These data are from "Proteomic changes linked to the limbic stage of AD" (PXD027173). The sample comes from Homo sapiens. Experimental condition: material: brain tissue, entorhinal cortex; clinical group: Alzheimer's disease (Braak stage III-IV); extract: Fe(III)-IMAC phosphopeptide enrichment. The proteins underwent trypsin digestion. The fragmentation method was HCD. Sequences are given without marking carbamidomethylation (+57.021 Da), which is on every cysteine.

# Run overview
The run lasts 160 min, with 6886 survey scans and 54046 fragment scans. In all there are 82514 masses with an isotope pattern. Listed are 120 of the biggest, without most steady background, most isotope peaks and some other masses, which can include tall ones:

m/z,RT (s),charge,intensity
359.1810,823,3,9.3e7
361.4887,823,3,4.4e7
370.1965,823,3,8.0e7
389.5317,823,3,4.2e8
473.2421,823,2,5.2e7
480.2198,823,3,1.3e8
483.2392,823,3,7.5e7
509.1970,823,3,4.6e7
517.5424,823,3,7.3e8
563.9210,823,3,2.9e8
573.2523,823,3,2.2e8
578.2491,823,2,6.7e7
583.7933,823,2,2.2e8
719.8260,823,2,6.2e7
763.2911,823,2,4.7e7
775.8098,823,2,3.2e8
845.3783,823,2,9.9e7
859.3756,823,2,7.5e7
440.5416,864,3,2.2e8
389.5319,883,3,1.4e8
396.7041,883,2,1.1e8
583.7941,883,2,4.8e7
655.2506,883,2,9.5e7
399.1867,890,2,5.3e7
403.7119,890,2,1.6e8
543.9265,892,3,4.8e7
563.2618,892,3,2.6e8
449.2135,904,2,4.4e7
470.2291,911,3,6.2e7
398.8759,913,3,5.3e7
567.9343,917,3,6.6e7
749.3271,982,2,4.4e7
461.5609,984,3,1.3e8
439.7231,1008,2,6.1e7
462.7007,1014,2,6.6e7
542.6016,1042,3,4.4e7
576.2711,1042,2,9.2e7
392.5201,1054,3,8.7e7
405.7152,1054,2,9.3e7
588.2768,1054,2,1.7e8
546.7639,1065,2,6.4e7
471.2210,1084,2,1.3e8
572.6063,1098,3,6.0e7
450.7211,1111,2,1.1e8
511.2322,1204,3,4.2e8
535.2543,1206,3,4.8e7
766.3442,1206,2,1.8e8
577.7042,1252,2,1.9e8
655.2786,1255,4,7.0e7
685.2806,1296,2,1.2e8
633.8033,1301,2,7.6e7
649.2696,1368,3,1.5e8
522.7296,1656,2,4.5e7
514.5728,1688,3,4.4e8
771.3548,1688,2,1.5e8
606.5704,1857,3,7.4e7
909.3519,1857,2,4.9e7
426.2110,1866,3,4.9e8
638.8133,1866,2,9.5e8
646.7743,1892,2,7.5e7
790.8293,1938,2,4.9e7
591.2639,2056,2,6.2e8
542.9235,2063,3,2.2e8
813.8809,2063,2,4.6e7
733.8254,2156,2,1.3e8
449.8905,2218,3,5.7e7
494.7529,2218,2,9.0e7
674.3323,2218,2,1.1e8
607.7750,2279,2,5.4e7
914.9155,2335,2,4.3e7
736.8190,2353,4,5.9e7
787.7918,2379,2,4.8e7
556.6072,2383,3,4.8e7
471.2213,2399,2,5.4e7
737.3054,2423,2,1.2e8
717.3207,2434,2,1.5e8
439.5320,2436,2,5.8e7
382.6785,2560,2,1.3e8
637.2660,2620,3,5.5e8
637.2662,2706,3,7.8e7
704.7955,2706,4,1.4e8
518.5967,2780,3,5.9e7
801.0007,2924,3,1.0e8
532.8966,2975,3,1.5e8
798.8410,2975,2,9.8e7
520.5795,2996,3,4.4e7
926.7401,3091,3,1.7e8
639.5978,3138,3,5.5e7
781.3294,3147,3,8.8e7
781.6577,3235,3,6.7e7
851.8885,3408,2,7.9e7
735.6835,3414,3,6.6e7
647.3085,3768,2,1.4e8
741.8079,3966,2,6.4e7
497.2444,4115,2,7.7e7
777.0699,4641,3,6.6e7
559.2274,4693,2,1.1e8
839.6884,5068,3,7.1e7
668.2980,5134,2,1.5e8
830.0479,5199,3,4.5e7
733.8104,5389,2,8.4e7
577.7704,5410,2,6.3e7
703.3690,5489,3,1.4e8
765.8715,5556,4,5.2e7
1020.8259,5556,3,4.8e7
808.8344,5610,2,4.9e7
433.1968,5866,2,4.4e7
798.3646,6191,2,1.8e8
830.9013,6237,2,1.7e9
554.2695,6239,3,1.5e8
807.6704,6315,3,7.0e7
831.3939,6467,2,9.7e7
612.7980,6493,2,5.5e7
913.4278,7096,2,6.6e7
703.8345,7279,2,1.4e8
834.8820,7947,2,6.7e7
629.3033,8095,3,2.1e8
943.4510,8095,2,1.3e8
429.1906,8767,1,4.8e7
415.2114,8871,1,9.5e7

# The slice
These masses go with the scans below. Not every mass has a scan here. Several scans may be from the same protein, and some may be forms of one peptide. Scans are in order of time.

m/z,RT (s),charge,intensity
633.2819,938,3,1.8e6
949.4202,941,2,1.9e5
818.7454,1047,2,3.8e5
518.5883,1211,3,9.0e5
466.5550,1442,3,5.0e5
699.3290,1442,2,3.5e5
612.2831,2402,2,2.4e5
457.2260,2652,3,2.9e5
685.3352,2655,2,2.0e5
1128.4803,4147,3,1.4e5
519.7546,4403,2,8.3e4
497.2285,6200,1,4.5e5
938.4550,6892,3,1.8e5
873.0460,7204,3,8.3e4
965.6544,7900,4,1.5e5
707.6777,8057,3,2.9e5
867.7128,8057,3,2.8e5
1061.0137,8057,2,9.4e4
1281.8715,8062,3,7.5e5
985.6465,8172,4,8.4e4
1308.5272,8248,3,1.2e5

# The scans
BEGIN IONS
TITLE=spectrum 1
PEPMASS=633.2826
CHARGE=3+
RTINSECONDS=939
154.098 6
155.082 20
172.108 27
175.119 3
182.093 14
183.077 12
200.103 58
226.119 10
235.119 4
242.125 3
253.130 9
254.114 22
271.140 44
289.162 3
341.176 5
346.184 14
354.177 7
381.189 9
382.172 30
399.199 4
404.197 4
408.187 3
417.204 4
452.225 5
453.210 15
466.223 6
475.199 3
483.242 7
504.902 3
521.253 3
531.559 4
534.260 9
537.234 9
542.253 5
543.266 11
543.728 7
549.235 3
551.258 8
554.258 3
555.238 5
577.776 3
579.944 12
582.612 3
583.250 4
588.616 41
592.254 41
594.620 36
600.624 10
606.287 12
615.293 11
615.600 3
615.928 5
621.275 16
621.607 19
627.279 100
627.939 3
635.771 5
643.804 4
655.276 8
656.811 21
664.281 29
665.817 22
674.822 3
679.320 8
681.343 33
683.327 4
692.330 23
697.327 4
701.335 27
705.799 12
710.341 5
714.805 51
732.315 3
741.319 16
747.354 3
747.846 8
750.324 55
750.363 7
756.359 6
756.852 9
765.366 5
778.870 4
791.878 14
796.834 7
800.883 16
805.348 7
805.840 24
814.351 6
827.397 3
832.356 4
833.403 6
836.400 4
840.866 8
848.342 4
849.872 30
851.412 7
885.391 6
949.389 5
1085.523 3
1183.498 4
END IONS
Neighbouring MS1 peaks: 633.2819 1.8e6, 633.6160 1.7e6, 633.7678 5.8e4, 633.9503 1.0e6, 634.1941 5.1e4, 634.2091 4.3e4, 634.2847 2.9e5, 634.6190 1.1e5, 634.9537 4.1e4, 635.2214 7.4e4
Putative peptide: QAAQATGSPHTS[Phospho]PTHGGGR
Reliability: very high, 99%
Next best: none
Protein: Isoform 2 of Dystrobrevin beta (DTNB, O60941-2) (or a close relative)
Annotation:
m/z 175.12: y1
m/z 289.16: y3
m/z 346.18: y4
m/z 483.24: y5
m/z 242.13: y5^2
m/z 681.34: y7
m/z 341.18: y7^2
m/z 848.34: y8
m/z 949.39: y9
m/z 475.20: y9^2
m/z 543.73: y10^2
m/z 1183.50: y11
m/z 592.25: y11^2
m/z 635.77: y12^2
m/z 664.28: y13^2
m/z 714.81: y14^2
m/z 750.32: y15^2
m/z 814.35: y16^2
m/z 849.87: y17^2
m/z 885.39: y18^2
m/z 200.10: b2
m/z 271.14: b3
m/z 399.20: b4
m/z 805.35: b16^2
m/z 750.36: y8-H3PO4
m/z 851.41: y9-H3PO4
m/z 1085.52: y11-H3PO4
m/z 543.27: y11-H3PO4^2
m/z 583.25: y11-H2O^2
m/z 615.29: y13-H3PO4^2
m/z 655.28: y13-H2O^2
m/z 665.82: y14-H3PO4^2
m/z 705.80: y14-H2O^2
m/z 701.34: y15-H3PO4^2
m/z 741.32: y15-H2O^2
m/z 765.37: y16-H3PO4^2
m/z 805.84: y16-NH3^2
m/z 800.88: y17-H3PO4^2
m/z 840.87: y17-H2O^2
m/z 836.40: y18-H3PO4^2
m/z 182.09: b2-H2O
m/z 183.08: b2-NH3
m/z 253.13: b3-H2O
m/z 254.11: b3-NH3
m/z 381.19: b4-H2O
m/z 382.17: b4-NH3
m/z 452.23: b5-H2O
m/z 453.21: b5-NH3
m/z 554.26: b6-NH3
m/z 697.33: b8-H2O
m/z 756.36: b16-H3PO4^2
m/z 796.83: b16-NH3^2
m/z 172.11: a2
m/z 600.62: parent-H3PO4^3
m/z 627.28: parent-H2O^3
m/z 235.12: internal PH

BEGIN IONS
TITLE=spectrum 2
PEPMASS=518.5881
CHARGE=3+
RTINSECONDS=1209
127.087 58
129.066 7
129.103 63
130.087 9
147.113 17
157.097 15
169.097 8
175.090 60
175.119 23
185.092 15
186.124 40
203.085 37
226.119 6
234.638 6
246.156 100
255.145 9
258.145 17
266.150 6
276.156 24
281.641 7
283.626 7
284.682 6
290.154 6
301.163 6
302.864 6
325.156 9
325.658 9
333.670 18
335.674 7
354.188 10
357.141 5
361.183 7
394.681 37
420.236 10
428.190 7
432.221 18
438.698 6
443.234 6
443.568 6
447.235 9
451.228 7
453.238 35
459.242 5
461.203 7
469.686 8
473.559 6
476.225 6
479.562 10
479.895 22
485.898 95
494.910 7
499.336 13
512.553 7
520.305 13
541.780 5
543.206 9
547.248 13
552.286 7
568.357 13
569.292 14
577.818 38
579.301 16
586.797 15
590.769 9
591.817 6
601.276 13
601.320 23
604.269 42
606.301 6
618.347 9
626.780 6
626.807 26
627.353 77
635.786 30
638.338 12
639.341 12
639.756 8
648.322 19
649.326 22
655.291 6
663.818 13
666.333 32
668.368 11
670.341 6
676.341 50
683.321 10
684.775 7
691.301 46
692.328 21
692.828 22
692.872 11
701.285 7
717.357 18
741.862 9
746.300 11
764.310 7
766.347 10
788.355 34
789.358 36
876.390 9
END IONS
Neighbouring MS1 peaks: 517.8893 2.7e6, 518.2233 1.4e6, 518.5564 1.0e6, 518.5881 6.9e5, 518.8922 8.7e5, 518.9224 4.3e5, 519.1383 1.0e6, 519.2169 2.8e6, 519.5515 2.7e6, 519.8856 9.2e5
Putative peptide: AMVDSQQKS[Phospho]PVKR
Reliability: very high, 99%
Next best: none
Protein: Dystonin (DST, Q03001)
Annotation:
m/z 175.12: y1
m/z 499.34: y4
m/z 666.33: y5
m/z 333.67: y5^2
m/z 569.29: y9^2
m/z 626.81: y10^2
m/z 676.34: y11^2
m/z 451.23: y11^3
m/z 741.86: y12^2
m/z 494.91: y12^3
m/z 203.09: b2
m/z 568.36: y5-H3PO4
m/z 648.32: y5-H2O
m/z 284.68: y5-H3PO4^2
m/z 325.16: y5-NH3^2
m/z 453.24: y7-NH3^2
m/z 520.31: y9-H3PO4^2
m/z 577.82: y10-H3PO4^2
m/z 627.35: y11-H3PO4^2
m/z 692.87: y12-H3PO4^2
m/z 175.09: a2

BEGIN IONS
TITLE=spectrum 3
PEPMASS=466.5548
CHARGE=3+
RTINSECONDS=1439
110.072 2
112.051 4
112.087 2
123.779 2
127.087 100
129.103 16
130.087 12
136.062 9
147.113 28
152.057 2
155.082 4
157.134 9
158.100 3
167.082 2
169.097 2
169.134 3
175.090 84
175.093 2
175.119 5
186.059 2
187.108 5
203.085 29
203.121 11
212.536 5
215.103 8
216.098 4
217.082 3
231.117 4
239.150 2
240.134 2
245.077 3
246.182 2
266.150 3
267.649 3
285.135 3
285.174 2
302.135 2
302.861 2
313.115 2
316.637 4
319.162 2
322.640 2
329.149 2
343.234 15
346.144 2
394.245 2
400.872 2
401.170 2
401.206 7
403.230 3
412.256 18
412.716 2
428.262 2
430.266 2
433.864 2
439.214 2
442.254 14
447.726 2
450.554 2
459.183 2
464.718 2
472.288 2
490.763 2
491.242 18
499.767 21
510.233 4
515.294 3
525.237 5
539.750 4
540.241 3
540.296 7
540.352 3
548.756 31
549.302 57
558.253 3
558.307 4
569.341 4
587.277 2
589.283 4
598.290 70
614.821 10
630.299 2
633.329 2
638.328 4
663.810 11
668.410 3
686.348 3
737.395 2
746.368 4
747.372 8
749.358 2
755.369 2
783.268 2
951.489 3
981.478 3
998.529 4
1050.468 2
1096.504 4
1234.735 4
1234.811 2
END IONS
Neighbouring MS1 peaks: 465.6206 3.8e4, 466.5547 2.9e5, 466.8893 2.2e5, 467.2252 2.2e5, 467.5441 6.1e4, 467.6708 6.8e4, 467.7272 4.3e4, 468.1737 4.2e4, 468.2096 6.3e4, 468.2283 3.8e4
Compared with scan 2, the neutral mass is about 156.10 Da lighter. Recurring here: scan 2's b2. Shifted by that mass, divided by the ion's charge: that scan's y4 to 343.23 (y3 here), y5 to 510.23 (y4 here), y9^2 to 491.24 (y8^2 here), y10^2 to 548.76 (y9^2 here), y11^2 to 598.29 (y10^2 here).
Putative peptide: AMVDSQQKS[Phospho]PVK
Reliability: very high, 99%
Next best: none
Protein: Dystonin (DST, Q03001)
Annotation:
m/z 147.11: y1
m/z 246.18: y2
m/z 343.23: y3
m/z 510.23: y4
m/z 638.33: y5
m/z 447.73: y7^2
m/z 981.48: y8
m/z 491.24: y8^2
m/z 1096.50: y9
m/z 548.76: y9^2
m/z 598.29: y10^2
m/z 663.81: y11^2
m/z 203.09: b2
m/z 129.10: y1-H2O
m/z 130.09: y1-NH3
m/z 412.26: y4-H3PO4
m/z 540.35: y5-H3PO4
m/z 668.41: y6-H3PO4
m/z 749.36: y6-NH3
m/z 439.21: y7-NH3^2
m/z 442.25: y8-H3PO4^2
m/z 998.53: y9-H3PO4
m/z 499.77: y9-H3PO4^2
m/z 539.75: y9-H2O^2
m/z 540.24: y9-NH3^2
m/z 549.30: y10-H3PO4^2
m/z 589.28: y10-H2O^2
m/z 614.82: y11-H3PO4^2
m/z 175.09: a2
m/z 187.11: internal VD-CO
m/z 203.12: internal MV-CO
m/z 215.10: internal VD
m/z 216.10: internal SQ
m/z 231.12: internal MV
m/z 302.14: internal VDS
m/z 346.14: internal MVD
m/z 459.18: internal DSQQ

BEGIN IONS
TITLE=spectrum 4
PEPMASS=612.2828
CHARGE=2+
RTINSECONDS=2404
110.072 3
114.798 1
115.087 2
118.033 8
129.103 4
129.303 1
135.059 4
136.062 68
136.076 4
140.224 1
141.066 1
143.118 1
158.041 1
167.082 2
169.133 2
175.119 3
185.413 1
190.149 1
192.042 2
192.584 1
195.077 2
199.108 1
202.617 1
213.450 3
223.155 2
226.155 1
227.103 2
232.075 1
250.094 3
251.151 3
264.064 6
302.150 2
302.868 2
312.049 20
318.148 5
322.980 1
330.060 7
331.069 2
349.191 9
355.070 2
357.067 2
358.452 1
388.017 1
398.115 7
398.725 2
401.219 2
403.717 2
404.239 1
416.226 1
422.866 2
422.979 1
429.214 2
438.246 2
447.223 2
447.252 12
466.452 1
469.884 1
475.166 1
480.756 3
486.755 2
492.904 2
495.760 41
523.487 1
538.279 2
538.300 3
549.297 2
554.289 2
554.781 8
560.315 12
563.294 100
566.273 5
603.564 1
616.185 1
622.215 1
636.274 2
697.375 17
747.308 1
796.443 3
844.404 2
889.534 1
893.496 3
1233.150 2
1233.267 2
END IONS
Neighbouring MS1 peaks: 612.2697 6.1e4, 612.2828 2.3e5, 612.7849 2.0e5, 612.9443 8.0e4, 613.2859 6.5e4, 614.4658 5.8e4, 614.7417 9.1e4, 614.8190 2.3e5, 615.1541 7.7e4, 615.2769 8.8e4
Putative peptide: YS[Phospho]PVHGSQLR
Reliability: very high, 99%
Next best: none
Protein: Ankyrin repeat and LEM domain-containing protein 2 (ANKLE2, Q86XL3)
Annotation:
m/z 175.12: y1
m/z 560.32: y5
m/z 697.38: y6
m/z 349.19: y6^2
m/z 796.44: y7
m/z 398.73: y7^2
m/z 893.50: y8
m/z 447.25: y8^2
m/z 331.07: b2
m/z 438.25: y8-H2O^2
m/z 429.21: b4-H3PO4
m/z 566.27: b5-H3PO4
m/z 563.29: parent-H3PO4^2
m/z 110.07: immonium H
m/z 136.08: immonium Y

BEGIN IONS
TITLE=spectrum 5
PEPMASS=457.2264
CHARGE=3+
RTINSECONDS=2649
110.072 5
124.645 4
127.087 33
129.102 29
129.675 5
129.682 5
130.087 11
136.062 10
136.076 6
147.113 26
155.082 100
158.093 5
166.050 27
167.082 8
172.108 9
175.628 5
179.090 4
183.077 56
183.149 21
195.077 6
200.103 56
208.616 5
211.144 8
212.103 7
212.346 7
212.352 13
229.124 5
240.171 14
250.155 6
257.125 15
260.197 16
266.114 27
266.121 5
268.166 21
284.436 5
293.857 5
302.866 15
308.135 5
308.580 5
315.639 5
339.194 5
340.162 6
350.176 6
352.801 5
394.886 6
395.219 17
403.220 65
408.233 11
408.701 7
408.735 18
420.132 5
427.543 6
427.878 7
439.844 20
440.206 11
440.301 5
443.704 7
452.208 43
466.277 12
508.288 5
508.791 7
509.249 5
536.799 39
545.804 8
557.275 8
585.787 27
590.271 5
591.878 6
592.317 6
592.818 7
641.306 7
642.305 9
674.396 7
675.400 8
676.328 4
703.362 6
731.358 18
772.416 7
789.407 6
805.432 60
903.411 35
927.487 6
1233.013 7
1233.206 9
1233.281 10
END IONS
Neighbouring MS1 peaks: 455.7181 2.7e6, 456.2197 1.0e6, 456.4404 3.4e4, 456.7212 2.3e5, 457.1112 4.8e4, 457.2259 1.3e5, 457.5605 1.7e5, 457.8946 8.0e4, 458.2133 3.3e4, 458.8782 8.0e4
Putative peptide: AQGPLPNQHS[Phospho]LK
Reliability: very high, 99%
Next best: none
Protein: Angiomotin (AMOT, Q4VCS5)
Annotation:
m/z 147.11: y1
m/z 260.20: y2
m/z 903.41: y7
m/z 452.21: y7^2
m/z 557.28: y9^2
m/z 585.79: y10^2
m/z 200.10: b2
m/z 257.13: b3
m/z 129.10: y1-H2O
m/z 130.09: y1-NH3
m/z 466.28: y4-H3PO4
m/z 805.43: y7-H3PO4
m/z 403.22: y7-H3PO4^2
m/z 508.29: y9-H3PO4^2
m/z 536.80: y10-H3PO4^2
m/z 641.31: y11-NH3^2
m/z 183.08: b2-NH3
m/z 172.11: a2
m/z 127.09: internal GP-CO
m/z 155.08: internal GP
m/z 183.15: internal PL-CO
m/z 211.14: internal PL
m/z 212.10: internal PN
m/z 268.17: internal GPL
m/z 340.16: internal PNQ
m/z 110.07: immonium H

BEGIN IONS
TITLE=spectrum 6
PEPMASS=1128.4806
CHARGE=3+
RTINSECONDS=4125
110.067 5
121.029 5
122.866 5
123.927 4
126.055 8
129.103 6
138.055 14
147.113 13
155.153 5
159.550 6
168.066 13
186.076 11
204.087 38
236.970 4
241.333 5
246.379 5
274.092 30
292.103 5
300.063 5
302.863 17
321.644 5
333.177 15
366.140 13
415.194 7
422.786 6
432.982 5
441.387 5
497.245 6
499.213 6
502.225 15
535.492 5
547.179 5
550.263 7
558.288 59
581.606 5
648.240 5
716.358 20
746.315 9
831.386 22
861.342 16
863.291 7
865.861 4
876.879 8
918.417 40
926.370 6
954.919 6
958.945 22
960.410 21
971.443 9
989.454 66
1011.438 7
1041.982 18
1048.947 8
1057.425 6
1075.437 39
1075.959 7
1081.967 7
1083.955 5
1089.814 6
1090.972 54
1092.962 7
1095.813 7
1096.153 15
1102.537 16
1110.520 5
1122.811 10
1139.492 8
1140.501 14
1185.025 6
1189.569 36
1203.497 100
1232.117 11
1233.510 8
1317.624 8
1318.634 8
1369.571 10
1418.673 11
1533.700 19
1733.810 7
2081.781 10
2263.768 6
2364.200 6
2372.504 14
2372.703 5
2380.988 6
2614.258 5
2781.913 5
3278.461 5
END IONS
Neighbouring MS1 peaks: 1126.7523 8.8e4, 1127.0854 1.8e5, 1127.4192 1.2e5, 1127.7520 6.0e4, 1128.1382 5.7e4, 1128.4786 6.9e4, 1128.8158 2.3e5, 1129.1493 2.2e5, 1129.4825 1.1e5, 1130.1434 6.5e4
Putative peptide: REESPM[Oxidation]DVDQPS[Phospho]PSAQDTQSIASDGTPQGEK
Reliability: high, 95%
Next best: none
Protein: E3 ubiquitin-protein ligase HUWE1 (HUWE1, Q7Z6Z7)
Annotation:
m/z 147.11: y1
m/z 333.18: y3
m/z 558.29: y5
m/z 716.36: y7
m/z 831.39: y8
m/z 918.42: y9
m/z 989.45: y10
m/z 1102.54: y11
m/z 1189.57: y12
m/z 1317.62: y13
m/z 1418.67: y14
m/z 1533.70: y15
m/z 958.95: y19^2
m/z 1090.97: y21^2
m/z 415.19: b3
m/z 502.23: b4
m/z 746.32: b6
m/z 861.34: b7
m/z 960.41: b8
m/z 1075.44: b9
m/z 1203.50: b10
m/z 1233.51: b22^2
m/z 129.10: y1-H2O
m/z 971.44: y10-H2O
m/z 1041.98: y21-H3PO4^2
m/z 1081.97: y21-H2O^2
m/z 1011.44: b9-CH4SO
m/z 1057.43: b9-H2O
m/z 1139.49: b10-CH4SO
m/z 1369.57: b12-H3PO4
m/z 876.88: b16-H3PO4^2
m/z 1048.95: b19-H3PO4^2
m/z 1095.81: parent-H3PO4^3
m/z 1122.81: parent-NH3^3
m/z 499.21: internal PSAQD
m/z 648.24: internal PS[Phospho]PSAQ
m/z 1096.15: parent-H3PO4^3 M+1
m/z 1318.63: y13 M+1

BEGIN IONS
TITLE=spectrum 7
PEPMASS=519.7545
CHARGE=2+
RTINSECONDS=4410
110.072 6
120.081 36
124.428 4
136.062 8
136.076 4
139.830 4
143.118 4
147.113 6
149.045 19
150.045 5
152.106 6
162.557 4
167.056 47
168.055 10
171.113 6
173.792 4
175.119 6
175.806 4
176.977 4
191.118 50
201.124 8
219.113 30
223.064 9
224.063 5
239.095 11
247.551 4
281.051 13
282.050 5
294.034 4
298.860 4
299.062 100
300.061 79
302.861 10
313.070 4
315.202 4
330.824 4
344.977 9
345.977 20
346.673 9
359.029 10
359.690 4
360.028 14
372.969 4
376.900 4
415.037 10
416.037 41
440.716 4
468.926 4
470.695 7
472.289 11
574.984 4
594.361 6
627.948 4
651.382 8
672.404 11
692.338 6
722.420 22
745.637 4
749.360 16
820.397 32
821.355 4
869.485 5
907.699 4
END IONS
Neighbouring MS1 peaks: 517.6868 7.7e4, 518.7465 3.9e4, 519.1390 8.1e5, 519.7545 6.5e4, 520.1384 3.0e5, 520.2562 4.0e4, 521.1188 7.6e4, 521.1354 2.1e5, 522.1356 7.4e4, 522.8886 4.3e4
Putative peptide: AFAGPLS[Phospho]PAK
Reliability: very high, 99%
Next best: none
Protein: Ankyrin repeat and LEM domain-containing protein 2 (ANKLE2, Q86XL3)
Annotation:
m/z 147.11: y1
m/z 315.20: y3
m/z 692.34: y6
m/z 346.67: y6^2
m/z 749.36: y7
m/z 820.40: y8
m/z 219.11: b2
m/z 821.36: b8
m/z 201.12: y2-NH3
m/z 594.36: y6-H3PO4
m/z 651.38: y7-H3PO4
m/z 722.42: y8-H3PO4
m/z 869.49: y9-H3PO4
m/z 191.12: a2
m/z 120.08: immonium F

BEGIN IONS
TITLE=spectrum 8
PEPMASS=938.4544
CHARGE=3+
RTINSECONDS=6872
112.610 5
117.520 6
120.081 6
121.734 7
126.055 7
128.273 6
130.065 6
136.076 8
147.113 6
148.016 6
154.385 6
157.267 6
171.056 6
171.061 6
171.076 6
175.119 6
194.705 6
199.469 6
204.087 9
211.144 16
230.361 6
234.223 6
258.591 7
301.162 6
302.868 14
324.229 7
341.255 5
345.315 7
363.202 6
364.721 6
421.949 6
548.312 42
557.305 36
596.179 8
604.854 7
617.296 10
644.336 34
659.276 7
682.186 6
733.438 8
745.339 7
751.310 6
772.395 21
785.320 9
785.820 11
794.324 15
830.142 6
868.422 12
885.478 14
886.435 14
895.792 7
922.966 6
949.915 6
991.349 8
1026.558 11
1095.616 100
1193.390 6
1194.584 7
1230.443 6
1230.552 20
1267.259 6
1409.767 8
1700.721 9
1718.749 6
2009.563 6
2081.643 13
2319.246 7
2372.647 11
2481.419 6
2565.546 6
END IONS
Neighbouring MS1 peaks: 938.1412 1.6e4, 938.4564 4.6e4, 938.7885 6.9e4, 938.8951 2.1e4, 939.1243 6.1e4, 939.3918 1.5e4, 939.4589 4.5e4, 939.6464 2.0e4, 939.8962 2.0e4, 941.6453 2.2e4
Putative peptide: NSQPHS[Phospho]PTSSLTSGGSLPLLQSPPSTR
Reliability: low, 60%
Next best: NS[Phospho]QPHSPTSSLTSGGSLPLLQSPPSTR [very low, 10%]; NSQPHSPTSS[Phospho]LTSGGSLPLLQSPPSTR [very low, 5%]
Protein: Angiomotin (AMOT, Q4VCS5), if the peptide is right
Annotation for the leading candidate:
m/z 175.12: y1
m/z 363.20: y3
m/z 557.31: y5
m/z 644.34: y6
m/z 772.40: y7
m/z 885.48: y8
m/z 1095.62: y10
m/z 548.31: y10^2
m/z 604.85: y11^2
m/z 1409.77: y14
m/z 659.28: b12^2
m/z 1718.75: b17
m/z 794.32: b16-H2O^2
m/z 1700.72: b17-H2O
m/z 211.14: internal LP
m/z 324.23: internal LPL

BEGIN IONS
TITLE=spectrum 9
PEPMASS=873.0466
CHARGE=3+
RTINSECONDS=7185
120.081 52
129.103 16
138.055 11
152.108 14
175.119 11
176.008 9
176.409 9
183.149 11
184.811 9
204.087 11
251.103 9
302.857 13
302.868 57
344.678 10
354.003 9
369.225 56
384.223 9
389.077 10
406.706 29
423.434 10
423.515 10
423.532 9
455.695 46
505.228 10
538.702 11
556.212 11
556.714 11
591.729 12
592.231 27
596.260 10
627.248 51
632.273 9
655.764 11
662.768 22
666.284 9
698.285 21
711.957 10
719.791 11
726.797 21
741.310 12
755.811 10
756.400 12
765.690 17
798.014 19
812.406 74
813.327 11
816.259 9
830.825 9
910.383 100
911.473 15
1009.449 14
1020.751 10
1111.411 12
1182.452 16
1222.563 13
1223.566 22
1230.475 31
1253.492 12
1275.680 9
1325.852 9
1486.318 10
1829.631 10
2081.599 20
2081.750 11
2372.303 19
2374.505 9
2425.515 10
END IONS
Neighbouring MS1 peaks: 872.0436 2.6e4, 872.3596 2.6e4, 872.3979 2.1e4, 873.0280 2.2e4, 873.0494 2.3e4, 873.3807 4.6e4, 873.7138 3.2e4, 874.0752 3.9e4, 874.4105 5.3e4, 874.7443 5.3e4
Putative peptide: SHSFDM[Oxidation]GDFAAAAAGGVVPGGYS[Phospho]PPR
Reliability: high, 90%
Next best: none
Protein: Leucine-rich repeat and fibronectin type-III domain-containing protein 2 (LRFN2, Q9ULH4)
Annotation:
m/z 175.12: y1
m/z 369.23: y3
m/z 813.33: y7
m/z 910.38: y8
m/z 455.70: y8^2
m/z 1009.45: y9
m/z 505.23: y9^2
m/z 1222.56: y12
m/z 1111.41: b10
m/z 556.21: b10^2
m/z 1182.45: b11
m/z 591.73: b11^2
m/z 1253.49: b12
m/z 627.25: b12^2
m/z 662.77: b13^2
m/z 698.29: b14^2
m/z 726.80: b15^2
m/z 812.41: y8-H3PO4
m/z 406.71: y8-H3PO4^2
m/z 911.47: y9-H3PO4
m/z 120.08: immonium F
m/z 556.71: b10^2 M+1

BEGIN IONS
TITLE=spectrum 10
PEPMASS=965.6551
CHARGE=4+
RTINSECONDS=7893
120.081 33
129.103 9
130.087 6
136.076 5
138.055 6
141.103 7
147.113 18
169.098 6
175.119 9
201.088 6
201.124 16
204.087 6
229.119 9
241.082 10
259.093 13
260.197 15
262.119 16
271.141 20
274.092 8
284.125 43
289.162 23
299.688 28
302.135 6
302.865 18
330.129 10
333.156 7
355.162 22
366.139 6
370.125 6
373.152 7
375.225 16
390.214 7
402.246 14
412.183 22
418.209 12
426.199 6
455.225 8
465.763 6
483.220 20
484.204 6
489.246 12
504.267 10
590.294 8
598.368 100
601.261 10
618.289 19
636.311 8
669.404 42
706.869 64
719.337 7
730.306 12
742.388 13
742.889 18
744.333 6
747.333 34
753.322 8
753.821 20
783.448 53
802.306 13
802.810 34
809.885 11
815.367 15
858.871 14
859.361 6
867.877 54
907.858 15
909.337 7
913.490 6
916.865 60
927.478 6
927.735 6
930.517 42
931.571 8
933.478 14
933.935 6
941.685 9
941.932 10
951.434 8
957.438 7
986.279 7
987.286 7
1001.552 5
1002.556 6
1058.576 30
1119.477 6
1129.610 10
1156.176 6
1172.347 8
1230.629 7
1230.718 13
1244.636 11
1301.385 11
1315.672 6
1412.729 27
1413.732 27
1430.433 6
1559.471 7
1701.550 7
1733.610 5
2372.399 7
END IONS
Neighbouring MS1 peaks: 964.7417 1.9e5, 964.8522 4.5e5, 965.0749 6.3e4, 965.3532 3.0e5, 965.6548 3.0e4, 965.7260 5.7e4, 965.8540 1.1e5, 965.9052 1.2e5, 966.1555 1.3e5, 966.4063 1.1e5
Putative peptide: GVNFAEEPM[Oxidation]QSDS[Phospho]EDGEEEEAAPADAGAFNAPVINR
Reliability: low, 60%
Next best: GVNFAEEPM[Oxidation]QS[Phospho]DSEDGEEEEAAPADAGAFNAPVINR [low, 40%]
Protein: cAMP-dependent protein kinase type II-beta regulatory subunit (PRKAR2B, P31323)
Annotation for the leading candidate:
m/z 175.12: y1
m/z 289.16: y2
m/z 402.25: y3
m/z 598.37: y5
m/z 299.69: y5^2
m/z 669.40: y6
m/z 783.45: y7
m/z 930.52: y8
m/z 465.76: y8^2
m/z 1001.55: y9
m/z 1058.58: y10
m/z 1129.61: y11
m/z 1244.64: y12
m/z 1315.67: y13
m/z 1412.73: y14
m/z 706.87: y14^2
m/z 742.39: y15^2
m/z 271.14: b3
m/z 418.21: b4
m/z 489.25: b5
m/z 618.29: b6
m/z 747.33: b7
m/z 1119.48: b10
m/z 913.49: y8-NH3
m/z 601.26: b6-NH3
m/z 730.31: b7-NH3
m/z 129.10: a2
m/z 390.21: a4
m/z 590.29: a6
m/z 719.34: a7
m/z 141.10: internal AP-CO
m/z 169.10: internal AP
m/z 201.09: internal AE
m/z 241.08: internal EE-H2O
m/z 259.09: internal EE
m/z 262.12: internal NF
m/z 284.13: internal PAD
m/z 330.13: internal AEE
m/z 333.16: internal NFA
m/z 355.16: internal APAD
m/z 373.15: internal PM[Oxidation]Q
m/z 412.18: internal PADAG
m/z 483.22: internal PADAGA
m/z 120.08: immonium F
m/z 742.89: y15^2 M+1
m/z 1002.56: y9 M+1
m/z 1413.73: y14 M+1

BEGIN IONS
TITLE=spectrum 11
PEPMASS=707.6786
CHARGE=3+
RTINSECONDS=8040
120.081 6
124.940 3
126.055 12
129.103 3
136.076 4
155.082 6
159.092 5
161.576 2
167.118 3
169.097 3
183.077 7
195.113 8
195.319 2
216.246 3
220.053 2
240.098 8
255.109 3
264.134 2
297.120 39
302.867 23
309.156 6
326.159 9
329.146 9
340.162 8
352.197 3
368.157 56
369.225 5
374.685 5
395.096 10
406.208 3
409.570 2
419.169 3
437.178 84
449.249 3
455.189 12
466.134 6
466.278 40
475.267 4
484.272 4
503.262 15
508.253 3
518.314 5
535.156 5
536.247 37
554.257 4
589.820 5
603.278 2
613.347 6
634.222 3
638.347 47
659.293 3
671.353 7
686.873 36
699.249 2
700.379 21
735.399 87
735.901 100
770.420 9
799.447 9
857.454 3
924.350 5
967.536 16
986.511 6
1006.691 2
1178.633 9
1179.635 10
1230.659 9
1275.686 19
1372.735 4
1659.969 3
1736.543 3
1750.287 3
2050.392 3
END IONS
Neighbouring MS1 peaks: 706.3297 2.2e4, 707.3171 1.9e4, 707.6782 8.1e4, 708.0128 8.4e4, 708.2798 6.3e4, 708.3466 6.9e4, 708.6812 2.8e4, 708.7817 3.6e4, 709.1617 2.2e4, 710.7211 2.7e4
Putative peptide: [Acetyl]-S[Phospho]AGGASVPPPPNPAVSFPPPR
Reliability: very high, 99%
Next best: none
Protein: Protein MAL2 (MAL2, Q969L2)
Annotation:
m/z 369.23: y3
m/z 466.28: y4
m/z 613.35: y5
m/z 700.38: y6
m/z 799.45: y7
m/z 967.54: y9
m/z 484.27: y9^2
m/z 1178.63: y11
m/z 589.82: y11^2
m/z 1275.69: y12
m/z 638.35: y12^2
m/z 1372.74: y13
m/z 686.87: y13^2
m/z 735.40: y14^2
m/z 395.10: b4
m/z 466.13: b5
m/z 352.20: y3-NH3
m/z 449.25: y4-NH3
m/z 475.27: y9-H2O^2
m/z 183.08: b2-H3PO4
m/z 240.10: b3-H3PO4
m/z 297.12: b4-H3PO4
m/z 368.16: b5-H3PO4
m/z 455.19: b6-H3PO4
m/z 535.16: b6-H2O
m/z 554.26: b7-H3PO4
m/z 634.22: b7-H2O
m/z 167.12: internal PP-CO
m/z 169.10: internal PA
m/z 195.11: internal PP
m/z 309.16: internal PPN
m/z 406.21: internal PPPN
m/z 503.26: internal PPPPN
m/z 120.08: immonium F
m/z 735.90: y14^2 M+1
m/z 1179.64: y11 M+1

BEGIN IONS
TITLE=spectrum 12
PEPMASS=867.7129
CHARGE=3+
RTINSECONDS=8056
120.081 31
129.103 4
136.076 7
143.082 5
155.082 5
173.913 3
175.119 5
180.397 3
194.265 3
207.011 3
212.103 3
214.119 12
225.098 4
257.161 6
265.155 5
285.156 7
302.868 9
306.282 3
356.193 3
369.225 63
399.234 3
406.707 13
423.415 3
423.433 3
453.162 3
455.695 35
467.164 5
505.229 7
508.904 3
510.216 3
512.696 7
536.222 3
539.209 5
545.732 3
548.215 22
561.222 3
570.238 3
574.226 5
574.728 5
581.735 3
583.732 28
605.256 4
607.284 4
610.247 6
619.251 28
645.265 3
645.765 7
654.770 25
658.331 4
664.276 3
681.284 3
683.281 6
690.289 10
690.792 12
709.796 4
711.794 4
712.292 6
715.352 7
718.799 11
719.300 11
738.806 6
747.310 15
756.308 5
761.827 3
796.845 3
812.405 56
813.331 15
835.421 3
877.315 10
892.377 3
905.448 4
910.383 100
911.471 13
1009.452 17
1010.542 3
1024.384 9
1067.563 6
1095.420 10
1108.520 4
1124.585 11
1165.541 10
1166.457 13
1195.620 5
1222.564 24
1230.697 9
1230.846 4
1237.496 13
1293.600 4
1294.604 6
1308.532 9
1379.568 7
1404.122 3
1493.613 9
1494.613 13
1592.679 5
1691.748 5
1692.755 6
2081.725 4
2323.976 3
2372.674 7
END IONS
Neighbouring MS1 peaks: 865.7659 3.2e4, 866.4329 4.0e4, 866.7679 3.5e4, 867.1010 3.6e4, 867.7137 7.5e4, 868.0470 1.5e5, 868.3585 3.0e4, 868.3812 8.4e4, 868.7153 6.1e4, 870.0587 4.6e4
Against scan 9, this peptide measures about 16.00 Da lighter. Recurring here: that scan's y1, y3, y7, y8, y8^2, y9, y9^2 and y12. Moved by the same mass, divided by the ion's charge: scan 9's b10 to 1095.42, b10^2 to 548.22, b11 to 1166.46, b11^2 to 583.73, b12 to 1237.50.
Putative peptide: SHSFDMGDFAAAAAGGVVPGGYS[Phospho]PPR
Reliability: very high, 99%
Next best: none
Protein: Leucine-rich repeat and fibronectin type-III domain-containing protein 2 (LRFN2, Q9ULH4)
Annotation:
m/z 175.12: y1
m/z 369.23: y3
m/z 536.22: y4
m/z 756.31: y6
m/z 813.33: y7
m/z 910.38: y8
m/z 455.70: y8^2
m/z 1009.45: y9
m/z 505.23: y9^2
m/z 1108.52: y10
m/z 1165.54: y11
m/z 1222.56: y12
m/z 1293.60: y13
m/z 225.10: b2
m/z 574.23: b5
m/z 877.32: b8
m/z 1024.38: b9
m/z 512.70: b9^2
m/z 1095.42: b10
m/z 548.22: b10^2
m/z 1166.46: b11
m/z 583.73: b11^2
m/z 1237.50: b12
m/z 619.25: b12^2
m/z 1308.53: b13
m/z 654.77: b13^2
m/z 1379.57: b14
m/z 690.29: b14^2
m/z 718.80: b15^2
m/z 1493.61: b16
m/z 747.31: b16^2
m/z 1592.68: b17
m/z 796.85: b17^2
m/z 1691.75: b18
m/z 658.33: y6-H3PO4
m/z 715.35: y7-H3PO4
m/z 812.41: y8-H3PO4
m/z 892.38: y8-H2O
m/z 406.71: y8-H3PO4^2
m/z 911.47: y9-H3PO4
m/z 1010.54: y10-H3PO4
m/z 1067.56: y11-H3PO4
m/z 1124.59: y12-H3PO4
m/z 1195.62: y13-H3PO4
m/z 539.21: b10-H2O^2
m/z 574.73: b11-H2O^2
m/z 610.25: b12-H2O^2
m/z 645.77: b13-H2O^2
m/z 709.80: b15-H2O^2
m/z 143.08: internal AA
m/z 155.08: internal PG
m/z 212.10: internal PGG
m/z 214.12: internal AAA
m/z 285.16: internal AAAA
m/z 120.08: immonium F
m/z 136.08: immonium Y
m/z 690.79: b14^2 M+1
m/z 719.30: b15^2 M+1
m/z 1294.60: y13 M+1
m/z 1494.61: b16 M+1
m/z 1692.76: b18 M+1

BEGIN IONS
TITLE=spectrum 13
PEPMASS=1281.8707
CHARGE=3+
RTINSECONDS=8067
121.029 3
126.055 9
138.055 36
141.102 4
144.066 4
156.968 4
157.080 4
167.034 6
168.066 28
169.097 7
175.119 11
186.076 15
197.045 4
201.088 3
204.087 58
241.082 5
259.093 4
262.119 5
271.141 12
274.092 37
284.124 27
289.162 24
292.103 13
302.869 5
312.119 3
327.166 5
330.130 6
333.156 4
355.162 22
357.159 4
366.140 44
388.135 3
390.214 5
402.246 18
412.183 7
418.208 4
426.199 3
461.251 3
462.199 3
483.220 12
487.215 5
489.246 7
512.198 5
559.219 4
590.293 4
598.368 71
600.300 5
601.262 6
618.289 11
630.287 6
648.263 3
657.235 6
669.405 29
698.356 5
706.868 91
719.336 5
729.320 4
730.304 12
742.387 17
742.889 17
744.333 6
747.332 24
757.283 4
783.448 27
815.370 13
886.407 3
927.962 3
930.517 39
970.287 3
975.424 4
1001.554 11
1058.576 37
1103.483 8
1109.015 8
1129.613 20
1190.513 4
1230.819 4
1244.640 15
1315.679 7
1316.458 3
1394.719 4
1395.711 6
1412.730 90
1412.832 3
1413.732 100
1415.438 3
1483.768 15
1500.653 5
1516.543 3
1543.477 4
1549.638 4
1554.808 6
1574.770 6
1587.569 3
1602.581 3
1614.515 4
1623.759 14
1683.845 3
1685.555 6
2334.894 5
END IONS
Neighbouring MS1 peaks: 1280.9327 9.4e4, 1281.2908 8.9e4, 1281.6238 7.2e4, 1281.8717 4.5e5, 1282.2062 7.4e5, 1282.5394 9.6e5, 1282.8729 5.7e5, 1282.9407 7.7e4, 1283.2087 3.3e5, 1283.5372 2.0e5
Putative peptide: GVNFAEEPMQSDS[Phospho]EDGEEEEAAPADAGAFNAPVINR
Reliability: high, 85%
Next best: GVNFAEEPMQS[Phospho]DSEDGEEEEAAPADAGAFNAPVINR [very low, 10%]
Protein: cAMP-dependent protein kinase type II-beta regulatory subunit (PRKAR2B, P31323)
Annotation for the leading candidate:
m/z 175.12: y1
m/z 289.16: y2
m/z 402.25: y3
m/z 598.37: y5
m/z 669.41: y6
m/z 783.45: y7
m/z 930.52: y8
m/z 1001.55: y9
m/z 1058.58: y10
m/z 1129.61: y11
m/z 1244.64: y12
m/z 1315.68: y13
m/z 1412.73: y14
m/z 706.87: y14^2
m/z 1483.77: y15
m/z 742.39: y15^2
m/z 1554.81: y16
m/z 1683.85: y17
m/z 271.14: b3
m/z 418.21: b4
m/z 489.25: b5
m/z 618.29: b6
m/z 747.33: b7
m/z 975.42: b9
m/z 1103.48: b10
m/z 1190.51: b11
m/z 1394.72: y14-H2O
m/z 1395.71: y14-NH3
m/z 698.36: y14-NH3^2
m/z 601.26: b6-NH3
m/z 729.32: b7-H2O
m/z 730.30: b7-NH3
m/z 390.21: a4
m/z 461.25: a5
m/z 590.29: a6
m/z 719.34: a7
m/z 141.10: internal AP-CO
m/z 169.10: internal AP
m/z 201.09: internal AE
m/z 241.08: internal EE-H2O
m/z 259.09: internal EE
m/z 262.12: internal NF
m/z 284.12: internal PAD
m/z 312.12: internal AEE-H2O
m/z 330.13: internal AEE
m/z 333.16: internal NFA
m/z 355.16: internal APAD
m/z 357.16: internal PMQ
m/z 388.14: internal EEE
m/z 412.18: internal PADAG
m/z 462.20: internal NFAE
m/z 483.22: internal PADAGA
m/z 559.22: internal PMQSD
m/z 742.89: y15^2 M+1
m/z 1413.73: y14 M+1

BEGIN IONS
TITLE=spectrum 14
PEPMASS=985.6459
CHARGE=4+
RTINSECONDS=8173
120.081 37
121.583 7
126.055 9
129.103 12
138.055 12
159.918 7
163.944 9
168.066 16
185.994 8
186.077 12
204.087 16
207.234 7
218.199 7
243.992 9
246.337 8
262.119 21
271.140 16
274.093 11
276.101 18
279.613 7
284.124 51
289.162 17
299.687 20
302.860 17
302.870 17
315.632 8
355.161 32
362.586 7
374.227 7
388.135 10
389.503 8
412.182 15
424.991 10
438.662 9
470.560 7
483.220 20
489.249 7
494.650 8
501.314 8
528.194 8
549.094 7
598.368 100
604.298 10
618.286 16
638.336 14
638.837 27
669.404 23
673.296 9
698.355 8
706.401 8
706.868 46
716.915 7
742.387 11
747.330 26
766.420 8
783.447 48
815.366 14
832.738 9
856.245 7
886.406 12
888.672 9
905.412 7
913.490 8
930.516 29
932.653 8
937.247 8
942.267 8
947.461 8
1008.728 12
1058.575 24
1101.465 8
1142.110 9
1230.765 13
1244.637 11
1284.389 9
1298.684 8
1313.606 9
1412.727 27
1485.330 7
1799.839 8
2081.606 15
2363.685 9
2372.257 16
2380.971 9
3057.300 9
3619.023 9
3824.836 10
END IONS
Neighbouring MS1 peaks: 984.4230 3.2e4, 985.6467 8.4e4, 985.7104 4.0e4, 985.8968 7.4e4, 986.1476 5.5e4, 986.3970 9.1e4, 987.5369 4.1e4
Against scan 13, the neutral mass is about 95.96 Da heavier. Shared peaks include that scan's y6, y7, y8, y10, y12, y14, y14^2 and y15^2.
Putative peptide: GVNFAEEPM[Oxidation]QS[Phospho]DS[Phospho]EDGEEEEAAPADAGAFNAPVINR
Reliability: high, 90%
Next best: none
Protein: cAMP-dependent protein kinase type II-beta regulatory subunit (PRKAR2B, P31323)
Annotation:
m/z 289.16: y2
m/z 501.31: y4
m/z 598.37: y5
m/z 299.69: y5^2
m/z 669.40: y6
m/z 783.45: y7
m/z 930.52: y8
m/z 1058.58: y10
m/z 1244.64: y12
m/z 1412.73: y14
m/z 706.87: y14^2
m/z 742.39: y15^2
m/z 271.14: b3
m/z 489.25: b5
m/z 618.29: b6
m/z 747.33: b7
m/z 766.42: y7-NH3
m/z 913.49: y8-NH3
m/z 698.36: y14-NH3^2
m/z 1101.47: b10-H2O
m/z 129.10: a2
m/z 262.12: internal NF
m/z 276.10: internal M[Oxidation]Q
m/z 284.12: internal PAD
m/z 355.16: internal APAD
m/z 388.14: internal EEE
m/z 412.18: internal PADAG
m/z 483.22: internal PADAGA
m/z 120.08: immonium F

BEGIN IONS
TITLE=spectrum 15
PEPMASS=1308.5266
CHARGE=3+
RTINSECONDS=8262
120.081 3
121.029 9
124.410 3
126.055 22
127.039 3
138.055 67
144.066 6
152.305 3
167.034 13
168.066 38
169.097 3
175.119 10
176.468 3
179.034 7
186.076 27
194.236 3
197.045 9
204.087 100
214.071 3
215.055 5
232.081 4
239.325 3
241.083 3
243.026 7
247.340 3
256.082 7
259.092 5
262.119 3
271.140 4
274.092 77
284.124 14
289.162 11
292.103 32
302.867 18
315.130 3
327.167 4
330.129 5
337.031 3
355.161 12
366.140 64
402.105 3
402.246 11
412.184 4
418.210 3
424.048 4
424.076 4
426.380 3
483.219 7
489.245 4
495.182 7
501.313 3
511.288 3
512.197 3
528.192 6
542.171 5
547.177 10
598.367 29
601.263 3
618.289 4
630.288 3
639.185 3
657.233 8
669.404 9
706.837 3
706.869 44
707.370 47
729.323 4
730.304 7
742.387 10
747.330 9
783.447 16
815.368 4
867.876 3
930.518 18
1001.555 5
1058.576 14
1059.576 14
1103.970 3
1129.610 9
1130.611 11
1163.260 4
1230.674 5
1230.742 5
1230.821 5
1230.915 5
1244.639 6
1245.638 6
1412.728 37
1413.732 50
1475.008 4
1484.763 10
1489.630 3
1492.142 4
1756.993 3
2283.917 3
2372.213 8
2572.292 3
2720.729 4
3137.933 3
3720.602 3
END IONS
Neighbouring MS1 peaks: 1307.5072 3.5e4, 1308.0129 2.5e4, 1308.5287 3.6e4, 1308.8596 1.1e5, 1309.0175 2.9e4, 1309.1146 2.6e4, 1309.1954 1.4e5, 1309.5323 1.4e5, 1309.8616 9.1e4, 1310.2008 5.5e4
Relative to scan 13, the neutral mass is about 79.97 Da heavier. The peaks in common include that scan's y8, y9, y10, y11, y12, y14, y14^2 and y15^2.
Putative peptide: GVNFAEEPMQS[Phospho]DS[Phospho]EDGEEEEAAPADAGAFNAPVINR
Reliability: very high, 99%
Next best: none
Protein: cAMP-dependent protein kinase type II-beta regulatory subunit (PRKAR2B, P31323)
Annotation:
m/z 175.12: y1
m/z 289.16: y2
m/z 402.25: y3
m/z 501.31: y4
m/z 598.37: y5
m/z 669.40: y6
m/z 783.45: y7
m/z 930.52: y8
m/z 1001.56: y9
m/z 1058.58: y10
m/z 1129.61: y11
m/z 1244.64: y12
m/z 1412.73: y14
m/z 706.87: y14^2
m/z 742.39: y15^2
m/z 271.14: b3
m/z 418.21: b4
m/z 489.25: b5
m/z 618.29: b6
m/z 747.33: b7
m/z 601.26: b6-NH3
m/z 729.32: b7-H2O
m/z 730.30: b7-NH3
m/z 284.12: internal PAD
m/z 315.13: internal ADAG
m/z 330.13: internal AEE
m/z 355.16: internal APAD
m/z 412.18: internal PADAG
m/z 483.22: internal PADAGA
m/z 639.19: internal PMQS[Phospho]D
m/z 120.08: immonium F
m/z 707.37: y14^2 M+1
m/z 1059.58: y10 M+1
m/z 1130.61: y11 M+1
m/z 1245.64: y12 M+1
m/z 1413.73: y14 M+1

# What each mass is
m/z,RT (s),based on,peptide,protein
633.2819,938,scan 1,QAAQATGSPHTS[Phospho]PTHGGGR,DTNB (or a close relative)
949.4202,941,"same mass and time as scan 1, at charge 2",QAAQATGSPHTS[Phospho]PTHGGGR,DTNB (or a close relative)
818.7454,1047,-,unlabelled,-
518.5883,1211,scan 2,AMVDSQQKS[Phospho]PVKR,DST
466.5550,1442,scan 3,AMVDSQQKS[Phospho]PVK,DST
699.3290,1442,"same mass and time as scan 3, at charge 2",AMVDSQQKS[Phospho]PVK,DST
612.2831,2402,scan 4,YS[Phospho]PVHGSQLR,ANKLE2
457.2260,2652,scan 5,AQGPLPNQHS[Phospho]LK,AMOT
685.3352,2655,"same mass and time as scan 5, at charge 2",AQGPLPNQHS[Phospho]LK,AMOT
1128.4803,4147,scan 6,REESPM[Oxidation]DVDQPS[Phospho]PSAQDTQSIASDGTPQGEK,HUWE1
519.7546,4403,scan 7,AFAGPLS[Phospho]PAK,ANKLE2
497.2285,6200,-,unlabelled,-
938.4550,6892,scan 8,NSQPHS[Phospho]PTSSLTSGGSLPLLQSPPSTR (uncertain),"AMOT, if the peptide is right"
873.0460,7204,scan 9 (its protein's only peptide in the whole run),SHSFDM[Oxidation]GDFAAAAAGGVVPGGYS[Phospho]PPR,LRFN2 (rests on one peptide)
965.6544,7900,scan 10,GVNFAEEPM[Oxidation]QSDS[Phospho]EDGEEEEAAPADAGAFNAPVINR (site uncertain),PRKAR2B
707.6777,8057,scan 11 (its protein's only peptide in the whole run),[Acetyl]-S[Phospho]AGGASVPPPPNPAVSFPPPR,MAL2 (rests on one peptide)
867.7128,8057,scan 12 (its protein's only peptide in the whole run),SHSFDMGDFAAAAAGGVVPGGYS[Phospho]PPR,LRFN2 (rests on one peptide)
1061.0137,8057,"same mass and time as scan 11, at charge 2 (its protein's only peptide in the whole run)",[Acetyl]-S[Phospho]AGGASVPPPPNPAVSFPPPR,MAL2 (rests on one peptide)
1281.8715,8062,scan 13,GVNFAEEPMQSDS[Phospho]EDGEEEEAAPADAGAFNAPVINR (site uncertain),PRKAR2B
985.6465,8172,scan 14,GVNFAEEPM[Oxidation]QS[Phospho]DS[Phospho]EDGEEEEAAPADAGAFNAPVINR,PRKAR2B
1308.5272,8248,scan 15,GVNFAEEPMQS[Phospho]DS[Phospho]EDGEEEEAAPADAGAFNAPVINR,PRKAR2B

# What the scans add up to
- Scans 2 and 3: 2 peptides of Dystonin (DST, Q03001). These scans cover residues 1374-1386 of its 7570 residues.
- Scans 4 and 7: 2 peptides of Ankyrin repeat and LEM domain-containing protein 2 (ANKLE2, Q86XL3). These scans cover residues 522-531 and 918-927 of its 938 residues.